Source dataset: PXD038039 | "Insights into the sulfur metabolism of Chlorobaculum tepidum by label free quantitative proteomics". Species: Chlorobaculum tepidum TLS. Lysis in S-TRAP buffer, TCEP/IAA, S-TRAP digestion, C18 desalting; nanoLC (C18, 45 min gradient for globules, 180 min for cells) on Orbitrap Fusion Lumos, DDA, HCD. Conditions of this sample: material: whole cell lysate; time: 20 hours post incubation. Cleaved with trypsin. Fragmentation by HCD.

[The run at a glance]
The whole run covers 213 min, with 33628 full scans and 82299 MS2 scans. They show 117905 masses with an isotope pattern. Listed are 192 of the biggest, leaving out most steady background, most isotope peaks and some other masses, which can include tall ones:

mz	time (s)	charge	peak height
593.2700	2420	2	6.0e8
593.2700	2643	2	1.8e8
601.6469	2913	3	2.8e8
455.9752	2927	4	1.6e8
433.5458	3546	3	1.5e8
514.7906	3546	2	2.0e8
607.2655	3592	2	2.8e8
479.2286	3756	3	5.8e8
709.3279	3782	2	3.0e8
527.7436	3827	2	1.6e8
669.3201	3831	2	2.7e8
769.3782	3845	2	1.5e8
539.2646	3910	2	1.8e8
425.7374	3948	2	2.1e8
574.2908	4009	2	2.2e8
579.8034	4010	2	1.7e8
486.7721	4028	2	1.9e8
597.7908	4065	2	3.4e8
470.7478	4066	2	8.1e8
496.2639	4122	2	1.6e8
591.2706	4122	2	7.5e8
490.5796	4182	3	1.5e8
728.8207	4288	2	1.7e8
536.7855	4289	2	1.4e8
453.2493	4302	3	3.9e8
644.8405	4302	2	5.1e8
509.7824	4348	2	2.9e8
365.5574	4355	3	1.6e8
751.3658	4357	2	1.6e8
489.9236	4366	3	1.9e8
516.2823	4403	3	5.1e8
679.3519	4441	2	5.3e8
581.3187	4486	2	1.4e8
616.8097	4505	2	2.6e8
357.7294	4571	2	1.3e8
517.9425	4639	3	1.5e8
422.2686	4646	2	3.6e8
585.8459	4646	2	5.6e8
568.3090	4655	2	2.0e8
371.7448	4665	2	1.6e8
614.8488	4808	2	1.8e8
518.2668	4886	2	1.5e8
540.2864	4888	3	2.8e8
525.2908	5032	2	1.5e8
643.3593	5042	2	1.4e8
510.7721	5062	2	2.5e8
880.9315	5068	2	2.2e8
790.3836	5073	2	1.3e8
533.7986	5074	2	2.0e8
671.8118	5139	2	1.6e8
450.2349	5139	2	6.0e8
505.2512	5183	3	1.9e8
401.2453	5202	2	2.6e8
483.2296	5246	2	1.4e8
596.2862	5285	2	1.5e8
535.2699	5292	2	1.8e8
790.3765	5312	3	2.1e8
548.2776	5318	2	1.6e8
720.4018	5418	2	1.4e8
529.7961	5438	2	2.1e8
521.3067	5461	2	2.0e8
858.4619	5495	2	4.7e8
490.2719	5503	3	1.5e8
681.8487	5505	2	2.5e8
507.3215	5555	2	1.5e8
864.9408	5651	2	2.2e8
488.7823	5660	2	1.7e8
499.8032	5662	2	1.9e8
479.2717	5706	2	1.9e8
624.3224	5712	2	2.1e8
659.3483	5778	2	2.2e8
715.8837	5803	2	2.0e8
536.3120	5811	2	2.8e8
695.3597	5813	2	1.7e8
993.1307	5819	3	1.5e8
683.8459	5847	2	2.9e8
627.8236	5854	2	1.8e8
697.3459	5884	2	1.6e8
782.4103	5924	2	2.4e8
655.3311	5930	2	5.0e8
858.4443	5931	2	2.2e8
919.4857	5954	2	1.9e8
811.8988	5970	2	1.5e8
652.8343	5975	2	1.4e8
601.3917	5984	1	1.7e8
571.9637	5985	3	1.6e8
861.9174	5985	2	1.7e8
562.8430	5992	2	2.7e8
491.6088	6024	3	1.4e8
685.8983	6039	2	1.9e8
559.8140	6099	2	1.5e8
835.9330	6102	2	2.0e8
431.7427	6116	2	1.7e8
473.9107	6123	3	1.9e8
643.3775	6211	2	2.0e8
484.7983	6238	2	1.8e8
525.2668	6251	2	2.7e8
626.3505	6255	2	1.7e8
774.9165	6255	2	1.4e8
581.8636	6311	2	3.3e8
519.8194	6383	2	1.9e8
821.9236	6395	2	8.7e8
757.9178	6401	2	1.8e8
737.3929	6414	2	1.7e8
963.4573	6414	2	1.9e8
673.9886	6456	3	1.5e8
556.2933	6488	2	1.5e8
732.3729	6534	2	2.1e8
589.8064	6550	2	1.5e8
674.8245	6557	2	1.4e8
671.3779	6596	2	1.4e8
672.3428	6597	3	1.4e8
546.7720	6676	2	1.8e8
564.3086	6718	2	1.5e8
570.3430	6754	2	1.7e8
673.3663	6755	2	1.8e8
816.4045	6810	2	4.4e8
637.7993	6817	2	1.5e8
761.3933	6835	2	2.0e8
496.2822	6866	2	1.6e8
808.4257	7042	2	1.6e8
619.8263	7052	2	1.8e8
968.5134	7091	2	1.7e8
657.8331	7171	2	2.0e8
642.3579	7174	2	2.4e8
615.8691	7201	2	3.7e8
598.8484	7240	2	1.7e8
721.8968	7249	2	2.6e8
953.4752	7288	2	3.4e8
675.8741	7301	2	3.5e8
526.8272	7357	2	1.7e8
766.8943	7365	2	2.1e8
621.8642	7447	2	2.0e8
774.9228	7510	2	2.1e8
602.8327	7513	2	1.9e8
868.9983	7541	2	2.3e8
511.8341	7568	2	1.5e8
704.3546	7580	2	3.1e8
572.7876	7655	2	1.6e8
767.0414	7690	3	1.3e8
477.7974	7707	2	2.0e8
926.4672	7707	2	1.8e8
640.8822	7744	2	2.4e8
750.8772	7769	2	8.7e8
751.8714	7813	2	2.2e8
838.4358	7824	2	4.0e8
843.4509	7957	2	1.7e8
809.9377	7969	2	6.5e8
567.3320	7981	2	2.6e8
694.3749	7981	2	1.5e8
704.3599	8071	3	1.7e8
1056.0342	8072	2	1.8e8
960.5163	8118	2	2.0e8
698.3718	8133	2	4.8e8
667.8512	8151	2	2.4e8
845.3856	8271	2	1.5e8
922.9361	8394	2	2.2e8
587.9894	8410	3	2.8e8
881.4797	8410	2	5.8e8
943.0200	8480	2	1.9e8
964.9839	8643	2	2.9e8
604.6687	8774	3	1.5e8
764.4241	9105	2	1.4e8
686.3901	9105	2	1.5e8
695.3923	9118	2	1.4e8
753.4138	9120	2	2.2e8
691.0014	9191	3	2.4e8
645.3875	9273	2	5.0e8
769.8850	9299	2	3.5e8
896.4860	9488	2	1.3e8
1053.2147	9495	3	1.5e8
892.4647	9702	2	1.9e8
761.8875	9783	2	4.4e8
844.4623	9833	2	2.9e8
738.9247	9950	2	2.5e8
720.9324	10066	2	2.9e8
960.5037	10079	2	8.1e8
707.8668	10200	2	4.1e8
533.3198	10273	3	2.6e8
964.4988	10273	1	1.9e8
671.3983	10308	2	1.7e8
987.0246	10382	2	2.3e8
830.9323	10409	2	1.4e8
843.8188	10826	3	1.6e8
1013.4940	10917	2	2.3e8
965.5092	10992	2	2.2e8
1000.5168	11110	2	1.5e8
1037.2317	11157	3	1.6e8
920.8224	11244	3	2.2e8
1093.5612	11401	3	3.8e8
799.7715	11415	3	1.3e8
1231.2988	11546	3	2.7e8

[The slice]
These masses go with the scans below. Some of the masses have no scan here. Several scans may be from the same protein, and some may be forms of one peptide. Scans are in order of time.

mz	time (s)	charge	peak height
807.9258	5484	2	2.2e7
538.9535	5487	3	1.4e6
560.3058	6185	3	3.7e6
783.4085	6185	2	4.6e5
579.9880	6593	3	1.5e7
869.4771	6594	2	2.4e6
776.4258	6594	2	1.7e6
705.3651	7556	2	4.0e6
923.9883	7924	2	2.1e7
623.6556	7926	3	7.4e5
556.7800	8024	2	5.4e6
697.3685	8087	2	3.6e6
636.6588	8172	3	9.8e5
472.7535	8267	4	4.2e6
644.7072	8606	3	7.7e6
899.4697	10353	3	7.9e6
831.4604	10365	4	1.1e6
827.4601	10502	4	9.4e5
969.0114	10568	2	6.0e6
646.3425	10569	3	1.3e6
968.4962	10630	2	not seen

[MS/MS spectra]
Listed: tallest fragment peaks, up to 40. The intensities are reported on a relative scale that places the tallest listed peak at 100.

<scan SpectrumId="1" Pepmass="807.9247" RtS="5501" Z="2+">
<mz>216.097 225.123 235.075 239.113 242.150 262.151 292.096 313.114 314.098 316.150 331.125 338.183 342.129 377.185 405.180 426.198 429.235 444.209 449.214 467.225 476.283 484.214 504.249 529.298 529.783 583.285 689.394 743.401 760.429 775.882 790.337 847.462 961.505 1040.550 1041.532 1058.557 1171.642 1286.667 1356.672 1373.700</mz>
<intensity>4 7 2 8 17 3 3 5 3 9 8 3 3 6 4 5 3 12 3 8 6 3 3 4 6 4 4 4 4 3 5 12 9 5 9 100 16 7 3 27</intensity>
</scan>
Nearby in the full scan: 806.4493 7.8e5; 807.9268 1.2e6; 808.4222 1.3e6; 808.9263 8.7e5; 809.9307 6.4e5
Peptide: IQSDLPNSANVTLSR - 99%
Explained peaks:
262.151,y(2)
476.283,y(4)
689.394,y(6)
760.429,y(7)
847.462,y(8)
961.505,y(9)
1058.557,y(10)
529.783,y(10)²⁺
1171.642,y(11)
1286.667,y(12)
1373.700,y(13)
242.150,b(2)
444.209,b(4)
743.401,y(7)-NH3
1040.550,y(10)-H2O
1041.532,y(10)-NH3
1356.672,y(13)-NH3
225.123,b(2)-NH3
426.198,b(4)-H2O
216.097,internal QS
313.114,internal QSD-H2O
316.150,internal SDL
331.125,internal QSD
484.214,internal PNSAN
583.285,internal PNSANV

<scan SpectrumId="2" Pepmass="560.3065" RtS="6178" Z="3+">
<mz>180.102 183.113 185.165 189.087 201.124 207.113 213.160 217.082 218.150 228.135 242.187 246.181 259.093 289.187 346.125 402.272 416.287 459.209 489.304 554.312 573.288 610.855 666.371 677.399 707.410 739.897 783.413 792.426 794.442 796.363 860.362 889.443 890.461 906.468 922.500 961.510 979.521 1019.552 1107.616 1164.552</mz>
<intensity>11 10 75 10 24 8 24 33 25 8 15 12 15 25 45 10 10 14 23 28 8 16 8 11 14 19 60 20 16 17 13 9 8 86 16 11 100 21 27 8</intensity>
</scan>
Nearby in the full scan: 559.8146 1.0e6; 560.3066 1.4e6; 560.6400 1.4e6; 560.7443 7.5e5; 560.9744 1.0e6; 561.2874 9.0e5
Peptide: ISEELKGGASFASLAAK - 99%
Explained peaks:
218.150,y(2)
289.187,y(3)
402.272,y(4)
489.304,y(5)
707.410,y(7)
794.442,y(8)
922.500,y(10)
979.521,y(11)
1107.616,y(12)
554.312,y(12)²⁺
610.855,y(13)²⁺
739.897,y(15)²⁺
783.413,y(16)²⁺
201.124,b(2)
459.209,b(4)
961.510,y(11)-H2O
666.371,y(14)-H2O²⁺
183.113,b(2)-H2O
189.087,internal SE-CO
217.082,internal SE
242.187,internal LK
259.093,internal EE
346.125,internal SEE
Likely interfering peptide: VLNDNFGIVK (2+), giving b(2) 213.160, y(2) 246.181, y(4) 416.287, y(6) 677.399, y(7) 792.426, y(8) 906.468, y(9) 1019.552

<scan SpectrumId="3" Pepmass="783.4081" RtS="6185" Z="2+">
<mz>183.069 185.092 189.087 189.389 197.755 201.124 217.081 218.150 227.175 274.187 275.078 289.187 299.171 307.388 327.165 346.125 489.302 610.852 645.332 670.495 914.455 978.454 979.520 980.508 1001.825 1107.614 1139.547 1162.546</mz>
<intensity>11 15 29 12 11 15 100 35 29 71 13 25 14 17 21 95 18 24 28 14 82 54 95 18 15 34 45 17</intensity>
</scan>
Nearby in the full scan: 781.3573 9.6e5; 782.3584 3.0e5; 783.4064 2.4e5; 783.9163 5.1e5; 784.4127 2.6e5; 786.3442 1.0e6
Relative to scan 2, this peptide measures about 113.10 Da lighter. The two peak together, so the shorter may have broken off the longer in the ion source. Recurring here: scan 2's y(2), y(3), y(5), y(11), y(12) and y(13)²⁺.
Peptide: SEELKGGASFASLAAK - 90%
Explained peaks:
218.150,y(2)
289.187,y(3)
489.302,y(5)
979.520,y(11)
1107.614,y(12)
610.852,y(13)²⁺
217.081,b(2)
346.125,b(3)
201.124,y(2)-NH3
189.087,a(2)

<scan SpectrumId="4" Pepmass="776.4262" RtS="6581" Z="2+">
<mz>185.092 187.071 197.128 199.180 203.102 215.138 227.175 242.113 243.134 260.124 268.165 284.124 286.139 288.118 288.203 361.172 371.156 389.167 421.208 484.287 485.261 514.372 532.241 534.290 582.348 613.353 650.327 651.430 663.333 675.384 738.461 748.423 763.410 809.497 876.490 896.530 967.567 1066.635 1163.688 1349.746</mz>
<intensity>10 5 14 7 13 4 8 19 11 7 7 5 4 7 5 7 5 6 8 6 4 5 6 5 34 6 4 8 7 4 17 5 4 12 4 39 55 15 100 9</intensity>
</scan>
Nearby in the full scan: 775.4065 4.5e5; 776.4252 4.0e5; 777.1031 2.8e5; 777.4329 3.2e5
Peptide: TTGEPVASASHILIR - 99%
Explained peaks:
288.203,y(2)
514.372,y(4)
651.430,y(5)
738.461,y(6)
809.497,y(7)
896.530,y(8)
967.567,y(9)
484.287,y(9)²⁺
1066.635,y(10)
1163.688,y(11)
582.348,y(11)²⁺
1349.746,y(13)
675.384,y(13)²⁺
203.102,b(2)
260.124,b(3)
389.167,b(4)
185.092,b(2)-H2O
242.113,b(3)-H2O
371.156,b(4)-H2O
361.172,a(4)
187.071,internal GE
197.128,internal PV
199.180,internal IL-CO
227.175,internal IL
268.165,internal PVA
284.124,internal GEP
288.118,internal TGE

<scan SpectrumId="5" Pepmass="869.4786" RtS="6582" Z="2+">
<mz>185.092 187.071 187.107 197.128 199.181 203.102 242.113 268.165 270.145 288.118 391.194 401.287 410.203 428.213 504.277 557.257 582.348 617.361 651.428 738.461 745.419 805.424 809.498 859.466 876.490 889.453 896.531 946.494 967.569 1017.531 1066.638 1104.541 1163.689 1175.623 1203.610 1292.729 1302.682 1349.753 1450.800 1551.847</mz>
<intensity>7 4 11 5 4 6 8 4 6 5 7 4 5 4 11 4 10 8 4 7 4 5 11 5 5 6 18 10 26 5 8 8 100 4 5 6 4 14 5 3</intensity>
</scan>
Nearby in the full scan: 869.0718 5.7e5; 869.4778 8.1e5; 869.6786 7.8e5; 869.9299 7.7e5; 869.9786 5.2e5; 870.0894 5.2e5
Relative to scan 4, the neutral mass is about 186.10 Da heavier. The two peak together, so the shorter may have broken off the longer in the ion source. Shared peaks include that scan's y(6), y(7), y(8), y(9), y(10), y(11), y(11)²⁺ and y(13).
Peptide: SVTTGEPVASASHILIR - 99%
Explained peaks:
401.287,y(3)
651.428,y(5)
738.461,y(6)
809.498,y(7)
896.531,y(8)
967.569,y(9)
1066.638,y(10)
1163.689,y(11)
582.348,y(11)²⁺
1292.729,y(12)
1349.753,y(13)
1450.800,y(14)
1551.847,y(15)
187.107,b(2)
270.145,b(3)-H2O
428.213,b(5)-H2O
557.257,b(6)-H2O
185.092,internal TT-H2O
187.071,internal GE
197.128,internal PV
203.102,internal TT
268.165,internal PVA
288.118,internal TGE

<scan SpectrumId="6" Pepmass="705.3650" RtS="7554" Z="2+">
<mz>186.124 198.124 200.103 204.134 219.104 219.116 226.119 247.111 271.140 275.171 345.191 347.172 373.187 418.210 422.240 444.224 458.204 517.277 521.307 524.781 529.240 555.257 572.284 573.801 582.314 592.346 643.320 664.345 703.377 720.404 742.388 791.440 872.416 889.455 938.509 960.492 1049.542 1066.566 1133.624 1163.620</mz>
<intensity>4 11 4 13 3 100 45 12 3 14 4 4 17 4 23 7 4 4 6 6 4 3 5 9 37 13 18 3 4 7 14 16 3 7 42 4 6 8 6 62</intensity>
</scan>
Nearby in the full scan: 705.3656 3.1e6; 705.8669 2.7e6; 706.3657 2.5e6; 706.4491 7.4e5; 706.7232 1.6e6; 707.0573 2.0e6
Peptide: M[Oxidation]VPQFAQAVFAGK - 99%
Explained peaks:
204.134,y(2)
275.171,y(3)
422.240,y(4)
521.307,y(5)
592.346,y(6)
720.404,y(7)
791.440,y(8)
938.509,y(9)
1066.566,y(10)
1163.620,y(11)
582.314,y(11)²⁺
247.111,b(2)
186.124,y(2)-H2O
703.377,y(7)-NH3
1049.542,y(10)-NH3
573.801,y(11)-NH3²⁺
219.116,a(2)
198.124,internal PQ-CO
200.103,internal AQ
226.119,internal PQ
271.140,internal AQA
347.172,internal QFA
373.187,internal PQF
418.210,internal FAQA
444.224,internal PQFA
572.284,internal PQFAQ
643.320,internal PQFAQA

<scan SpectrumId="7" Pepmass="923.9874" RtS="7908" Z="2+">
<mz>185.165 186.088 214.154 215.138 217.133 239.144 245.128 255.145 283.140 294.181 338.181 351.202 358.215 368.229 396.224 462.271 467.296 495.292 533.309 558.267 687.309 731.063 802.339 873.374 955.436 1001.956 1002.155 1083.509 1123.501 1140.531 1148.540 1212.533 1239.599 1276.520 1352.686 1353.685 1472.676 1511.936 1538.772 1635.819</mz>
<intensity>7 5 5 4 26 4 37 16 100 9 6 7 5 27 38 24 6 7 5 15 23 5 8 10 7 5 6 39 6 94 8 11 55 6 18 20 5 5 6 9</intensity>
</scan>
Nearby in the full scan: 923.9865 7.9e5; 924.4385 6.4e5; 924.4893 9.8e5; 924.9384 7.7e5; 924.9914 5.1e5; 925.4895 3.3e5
Peptide: LVPGQIVGPIADEGYYR - 99%
Explained peaks:
338.181,y(2)
558.267,y(4)
687.309,y(5)
802.339,y(6)
873.374,y(7)
1083.509,y(9)
1140.531,y(10)
1239.599,y(11)
1352.686,y(12)
495.292,b(5)
1123.501,y(10)-NH3
185.165,a(2)
467.296,a(5)
186.088,internal GQ
283.140,internal PGQ
396.224,internal PGQI
1353.685,y(12) iso1

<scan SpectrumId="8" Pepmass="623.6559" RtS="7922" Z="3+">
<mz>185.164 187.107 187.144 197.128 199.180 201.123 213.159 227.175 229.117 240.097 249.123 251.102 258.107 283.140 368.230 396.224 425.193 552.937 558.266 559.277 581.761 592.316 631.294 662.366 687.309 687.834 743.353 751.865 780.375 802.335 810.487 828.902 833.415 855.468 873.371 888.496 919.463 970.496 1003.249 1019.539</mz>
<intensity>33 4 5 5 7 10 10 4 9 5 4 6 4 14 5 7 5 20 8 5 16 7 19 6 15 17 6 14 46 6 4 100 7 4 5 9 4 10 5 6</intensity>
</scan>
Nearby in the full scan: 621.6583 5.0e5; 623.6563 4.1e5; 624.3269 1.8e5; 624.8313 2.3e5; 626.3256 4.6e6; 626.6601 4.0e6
Peptide: no confident match

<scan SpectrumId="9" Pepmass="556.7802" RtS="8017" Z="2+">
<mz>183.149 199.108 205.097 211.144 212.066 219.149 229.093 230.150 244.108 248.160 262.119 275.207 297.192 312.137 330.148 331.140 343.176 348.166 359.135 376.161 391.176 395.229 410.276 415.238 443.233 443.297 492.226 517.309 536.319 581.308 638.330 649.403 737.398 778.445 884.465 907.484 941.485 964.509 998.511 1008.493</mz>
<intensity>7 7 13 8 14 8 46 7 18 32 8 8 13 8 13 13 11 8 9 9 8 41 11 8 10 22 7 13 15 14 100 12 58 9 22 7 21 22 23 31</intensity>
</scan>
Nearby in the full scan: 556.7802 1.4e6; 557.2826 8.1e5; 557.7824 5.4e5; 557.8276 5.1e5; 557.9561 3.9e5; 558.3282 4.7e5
Peptide: NGGFVGWFTK - 99%
Explained peaks:
248.160,y(2)
395.229,y(3)
581.308,y(4)
638.330,y(5)
737.398,y(6)
884.465,y(7)
941.485,y(8)
998.511,y(9)
229.093,b(3)
376.161,b(4)
230.150,y(2)-H2O
212.066,b(3)-NH3
359.135,b(4)-NH3
348.166,a(4)
244.108,internal GW
262.119,internal GGF
343.176,internal VGW
391.176,internal GWF
492.226,internal GWFT
Likely interfering peptide: FGEELFTIR (2+), giving b(2) 205.097, y(4) 536.319, y(5) 649.403, y(6) 778.445, y(7) 907.484, y(8) 964.509

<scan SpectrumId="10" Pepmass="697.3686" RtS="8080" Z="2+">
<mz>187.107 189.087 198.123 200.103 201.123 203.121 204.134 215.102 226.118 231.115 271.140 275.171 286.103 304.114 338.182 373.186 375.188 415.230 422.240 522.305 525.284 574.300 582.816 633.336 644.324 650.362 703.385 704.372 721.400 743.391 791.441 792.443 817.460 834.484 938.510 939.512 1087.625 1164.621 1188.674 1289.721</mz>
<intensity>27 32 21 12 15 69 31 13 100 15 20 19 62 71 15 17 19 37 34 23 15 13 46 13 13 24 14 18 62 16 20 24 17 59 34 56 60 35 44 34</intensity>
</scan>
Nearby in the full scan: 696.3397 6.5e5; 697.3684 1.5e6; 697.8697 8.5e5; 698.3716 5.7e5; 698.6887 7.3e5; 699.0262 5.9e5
Compared with scan 6, the neutral mass is about 15.99 Da lighter. Shared peaks include that scan's y(2), y(3), y(4), y(8) and y(9). Moved by the same mass: scan 6's b(2) to 231.115.
Peptide: MVPQFAQAVFAGK - 99%
Explained peaks:
204.134,y(2)
275.171,y(3)
422.240,y(4)
791.441,y(8)
938.510,y(9)
231.115,b(2)
187.107,y(2)-NH3
203.121,a(2)
271.140,internal AQA
373.186,internal PQF

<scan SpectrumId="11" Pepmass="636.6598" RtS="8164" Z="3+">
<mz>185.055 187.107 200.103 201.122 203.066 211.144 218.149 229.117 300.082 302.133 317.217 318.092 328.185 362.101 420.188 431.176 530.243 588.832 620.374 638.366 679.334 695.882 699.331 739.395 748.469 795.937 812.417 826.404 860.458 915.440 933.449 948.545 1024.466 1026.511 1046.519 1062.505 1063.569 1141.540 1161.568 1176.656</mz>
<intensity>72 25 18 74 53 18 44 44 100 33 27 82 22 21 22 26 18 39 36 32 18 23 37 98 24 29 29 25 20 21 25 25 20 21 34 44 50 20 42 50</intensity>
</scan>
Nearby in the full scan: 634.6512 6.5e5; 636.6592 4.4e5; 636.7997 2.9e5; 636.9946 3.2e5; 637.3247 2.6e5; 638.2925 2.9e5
Peptide: DSDISDVLDAEKGFVVAK - 99%
Explained peaks:
218.149,y(2)
317.217,y(3)
620.374,y(6)
748.469,y(7)
948.545,y(9)
1063.569,y(10)
1176.656,y(11)
588.832,y(11)²⁺
638.366,y(12)²⁺
695.882,y(13)²⁺
739.395,y(14)²⁺
795.937,y(15)²⁺
203.066,b(2)
318.092,b(3)
431.176,b(4)
201.122,y(2)-NH3
185.055,b(2)-H2O
300.082,b(3)-H2O
229.117,internal DI
302.133,internal SDV
328.185,internal DVL
Likely interfering peptide: MDDVIFEEFK (2+), giving b(3) 362.101, y(5) 699.331, y(6) 812.417, y(8) 1026.511, y(9) 1141.540

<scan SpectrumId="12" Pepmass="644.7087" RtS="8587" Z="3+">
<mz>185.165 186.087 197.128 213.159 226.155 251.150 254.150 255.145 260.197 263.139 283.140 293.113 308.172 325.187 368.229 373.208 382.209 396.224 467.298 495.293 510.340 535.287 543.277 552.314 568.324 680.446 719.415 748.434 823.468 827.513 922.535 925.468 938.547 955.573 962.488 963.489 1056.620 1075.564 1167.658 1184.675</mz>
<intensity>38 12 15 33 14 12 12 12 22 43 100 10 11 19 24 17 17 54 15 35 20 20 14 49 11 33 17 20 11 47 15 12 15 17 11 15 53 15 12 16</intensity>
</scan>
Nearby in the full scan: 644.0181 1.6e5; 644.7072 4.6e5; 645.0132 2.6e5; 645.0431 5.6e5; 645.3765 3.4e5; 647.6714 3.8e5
Peptide: PGQIVGPVQTQFGLHIIK - 99%
Explained peaks:
260.197,y(2)
510.340,y(4)
680.446,y(6)
827.513,y(7)
955.573,y(8)
1056.620,y(9)
1184.675,y(10)
719.415,y(13)²⁺
283.140,b(3)
396.224,b(4)
495.293,b(5)
552.314,b(6)
748.434,b(8)
938.547,y(8)-NH3
1167.658,y(10)-NH3
535.287,b(6)-NH3
255.145,a(3)
368.229,a(4)
467.298,a(5)
185.165,internal IV-CO
186.087,internal GQ
197.128,internal PV
213.159,internal IV
251.150,internal LH
254.150,internal VGP
308.172,internal GLH
325.187,internal PVQ
382.209,internal GPVQ

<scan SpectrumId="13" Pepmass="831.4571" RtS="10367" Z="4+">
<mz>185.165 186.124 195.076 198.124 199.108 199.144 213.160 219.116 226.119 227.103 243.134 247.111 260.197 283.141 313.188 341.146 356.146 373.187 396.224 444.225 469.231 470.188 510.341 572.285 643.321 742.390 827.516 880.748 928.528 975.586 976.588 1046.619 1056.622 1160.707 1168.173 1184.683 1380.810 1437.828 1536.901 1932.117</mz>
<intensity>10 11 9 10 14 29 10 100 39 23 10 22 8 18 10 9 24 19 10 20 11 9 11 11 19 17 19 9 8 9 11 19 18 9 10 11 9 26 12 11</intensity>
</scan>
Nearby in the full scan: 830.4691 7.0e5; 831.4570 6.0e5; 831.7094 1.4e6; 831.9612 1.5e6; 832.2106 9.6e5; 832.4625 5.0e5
Against scan 12, this peptide measures about 1390.70 Da heavier. Recurring here: that scan's y(2), y(4), y(7), y(9) and y(10).
Peptide: M[Oxidation]VPQFAQAVFAGKPGQIVGPVQTQFGLHIIK - 90%
Explained peaks:
260.197,y(2)
510.341,y(4)
827.516,y(7)
1056.622,y(9)
1184.683,y(10)
1380.810,y(12)
1437.828,y(13)
1536.901,y(14)
1932.117,y(18)
1168.173,y(22)²⁺
247.111,b(2)
219.116,a(2)
283.141,internal PGQ
373.187,internal PQF
396.224,internal PGQI
444.225,internal PQFA
572.285,internal PQFAQ
643.321,internal PQFAQA

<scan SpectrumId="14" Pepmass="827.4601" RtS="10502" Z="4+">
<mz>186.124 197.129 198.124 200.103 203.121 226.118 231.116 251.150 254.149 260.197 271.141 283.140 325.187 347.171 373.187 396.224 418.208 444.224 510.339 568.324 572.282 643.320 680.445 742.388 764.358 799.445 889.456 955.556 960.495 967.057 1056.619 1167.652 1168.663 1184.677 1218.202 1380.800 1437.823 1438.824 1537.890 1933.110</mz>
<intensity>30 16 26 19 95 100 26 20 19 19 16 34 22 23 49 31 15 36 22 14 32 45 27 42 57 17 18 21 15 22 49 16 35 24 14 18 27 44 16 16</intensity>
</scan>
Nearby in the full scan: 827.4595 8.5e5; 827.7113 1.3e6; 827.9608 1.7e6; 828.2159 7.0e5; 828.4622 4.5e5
Relative to scan 13, this peptide measures about 15.99 Da lighter. Recurring here: scan 13's y(2), y(4), y(9), y(10), y(12) and y(13). Moved by the same mass: scan 13's b(2) to 231.116.
Peptide: MVPQFAQAVFAGKPGQIVGPVQTQFGLHIIK - 90%
Explained peaks:
260.197,y(2)
510.339,y(4)
680.445,y(6)
1056.619,y(9)
1184.677,y(10)
1380.800,y(12)
1437.823,y(13)
231.116,b(2)
1167.652,y(10)-NH3
203.121,a(2)
254.149,internal VGP
271.141,internal AQA
283.140,internal PGQ
325.187,internal VPQ
347.171,internal QFA
373.187,internal PQF
396.224,internal PGQI
418.208,internal FAQA
444.224,internal PQFA
572.282,internal PQFAQ
643.320,internal PQFAQA
1438.824,y(13) iso1

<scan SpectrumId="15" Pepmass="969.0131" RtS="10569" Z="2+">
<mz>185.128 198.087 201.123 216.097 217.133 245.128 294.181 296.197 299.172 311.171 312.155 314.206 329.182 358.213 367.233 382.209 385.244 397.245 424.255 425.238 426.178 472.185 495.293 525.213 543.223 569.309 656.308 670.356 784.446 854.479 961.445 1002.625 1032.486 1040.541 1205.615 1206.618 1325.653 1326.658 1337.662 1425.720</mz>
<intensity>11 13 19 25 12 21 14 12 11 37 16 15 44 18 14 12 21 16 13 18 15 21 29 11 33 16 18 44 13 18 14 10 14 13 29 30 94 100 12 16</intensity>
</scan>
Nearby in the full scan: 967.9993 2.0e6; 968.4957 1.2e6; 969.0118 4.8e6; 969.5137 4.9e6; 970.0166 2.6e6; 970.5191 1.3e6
Peptide: QSLLAVPGMGEAITGFAFK - 99%
Explained peaks:
294.181,y(2)
569.309,y(5)
670.356,y(6)
854.479,y(8)
1040.541,y(10)
1325.653,y(13)
216.097,b(2)
329.182,b(3)
198.087,b(2)-H2O
311.171,b(3)-H2O
312.155,b(3)-NH3
424.255,b(4)-H2O
425.238,b(4)-NH3
495.293,b(5)-H2O
185.128,internal LA
201.123,internal SL
296.197,internal SLL-H2O
314.206,internal SLL
385.244,internal SLLA
472.185,internal PGMGE
543.223,internal PGMGEA
1326.658,y(13) iso1

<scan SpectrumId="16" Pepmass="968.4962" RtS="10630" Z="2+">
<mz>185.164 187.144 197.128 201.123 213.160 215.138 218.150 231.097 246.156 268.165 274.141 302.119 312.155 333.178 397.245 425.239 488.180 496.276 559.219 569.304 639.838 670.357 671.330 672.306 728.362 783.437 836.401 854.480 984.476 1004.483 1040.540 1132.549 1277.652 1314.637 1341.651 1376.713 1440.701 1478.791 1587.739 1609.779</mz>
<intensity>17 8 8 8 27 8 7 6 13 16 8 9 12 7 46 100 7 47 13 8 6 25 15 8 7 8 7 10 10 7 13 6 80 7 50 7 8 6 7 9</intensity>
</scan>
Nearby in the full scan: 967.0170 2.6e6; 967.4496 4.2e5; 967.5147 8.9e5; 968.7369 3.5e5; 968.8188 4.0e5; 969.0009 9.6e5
Against scan 15, the neutral mass is about 1.03 Da lighter. The peaks in common include scan 15's y(5), y(6), y(8) and y(10).
Peptide: [Gln->pyro-Glu]-QSLLAVPGM[Oxidation]GEAITGFAFK - 98%
Explained peaks:
569.304,y(5)
670.357,y(6)
783.437,y(7)
854.480,y(8)
1040.540,y(10)
1341.651,y(13)
671.330,y(13)²⁺
312.155,b(3)
425.239,b(4)
496.276,b(5)
1277.652,y(13)-CH4SO
1376.713,y(14)-CH4SO
397.245,a(4)
187.144,internal IT-CO
197.128,internal VP
201.123,internal SL
215.138,internal IT
268.165,internal AVP
302.119,internal PGM[Oxidation]
488.180,internal PGM[Oxidation]GE
559.219,internal PGM[Oxidation]GEA

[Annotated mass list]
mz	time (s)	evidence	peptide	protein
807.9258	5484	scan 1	IQSDLPNSANVTLSR	Peptidyl-prolyl cis-trans isomerase, PpiC-type (Q8KFW7)
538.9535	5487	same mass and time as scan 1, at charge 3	IQSDLPNSANVTLSR	Peptidyl-prolyl cis-trans isomerase, PpiC-type (Q8KFW7)
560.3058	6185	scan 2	ISEELKGGASFASLAAK	Peptidyl-prolyl cis-trans isomerase, PpiC-type (Q8KFW7)
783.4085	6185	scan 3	SEELKGGASFASLAAK	Peptidyl-prolyl cis-trans isomerase, PpiC-type (Q8KFW7)
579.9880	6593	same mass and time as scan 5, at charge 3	SVTTGEPVASASHILIR	Peptidyl-prolyl cis-trans isomerase, PpiC-type (Q8KFW7)
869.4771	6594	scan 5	SVTTGEPVASASHILIR	Peptidyl-prolyl cis-trans isomerase, PpiC-type (Q8KFW7)
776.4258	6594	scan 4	TTGEPVASASHILIR	Peptidyl-prolyl cis-trans isomerase, PpiC-type (Q8KFW7)
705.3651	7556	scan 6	M[Oxidation]VPQFAQAVFAGK	Peptidyl-prolyl cis-trans isomerase, PpiC-type (Q8KFW7)
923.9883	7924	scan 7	LVPGQIVGPIADEGYYR	Peptidyl-prolyl cis-trans isomerase, PpiC-type (Q8KFW7)
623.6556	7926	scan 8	not assigned	-
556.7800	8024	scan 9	NGGFVGWFTK	Peptidyl-prolyl cis-trans isomerase, PpiC-type (Q8KFW7)
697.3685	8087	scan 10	MVPQFAQAVFAGK	Peptidyl-prolyl cis-trans isomerase, PpiC-type (Q8KFW7)
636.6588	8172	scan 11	DSDISDVLDAEKGFVVAK	Peptidyl-prolyl cis-trans isomerase, PpiC-type (Q8KFW7)
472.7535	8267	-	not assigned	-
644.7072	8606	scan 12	PGQIVGPVQTQFGLHIIK	Peptidyl-prolyl cis-trans isomerase, PpiC-type (Q8KFW7)
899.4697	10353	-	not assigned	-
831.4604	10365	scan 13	M[Oxidation]VPQFAQAVFAGKPGQIVGPVQTQFGLHIIK	Peptidyl-prolyl cis-trans isomerase, PpiC-type (Q8KFW7)
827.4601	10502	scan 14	MVPQFAQAVFAGKPGQIVGPVQTQFGLHIIK	Peptidyl-prolyl cis-trans isomerase, PpiC-type (Q8KFW7)
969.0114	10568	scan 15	QSLLAVPGMGEAITGFAFK	Peptidyl-prolyl cis-trans isomerase, PpiC-type (Q8KFW7)
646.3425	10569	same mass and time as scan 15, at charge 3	QSLLAVPGMGEAITGFAFK	Peptidyl-prolyl cis-trans isomerase, PpiC-type (Q8KFW7)
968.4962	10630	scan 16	[Gln->pyro-Glu]-QSLLAVPGM[Oxidation]GEAITGFAFK	Peptidyl-prolyl cis-trans isomerase, PpiC-type (Q8KFW7)

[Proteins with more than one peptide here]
- Scans 1, 2, 3, 4, 5, 6, 7, 9, 10, 11, 12, 13, 14, 15 and 16: 12 peptides of Peptidyl-prolyl cis-trans isomerase, PpiC-type (CT0203, Q8KFW7). These scans cover residues 285-299, 316-332, 338-354, 373-389, 399-408, 411-441, 505-523 and 526-543 of its 700 residues.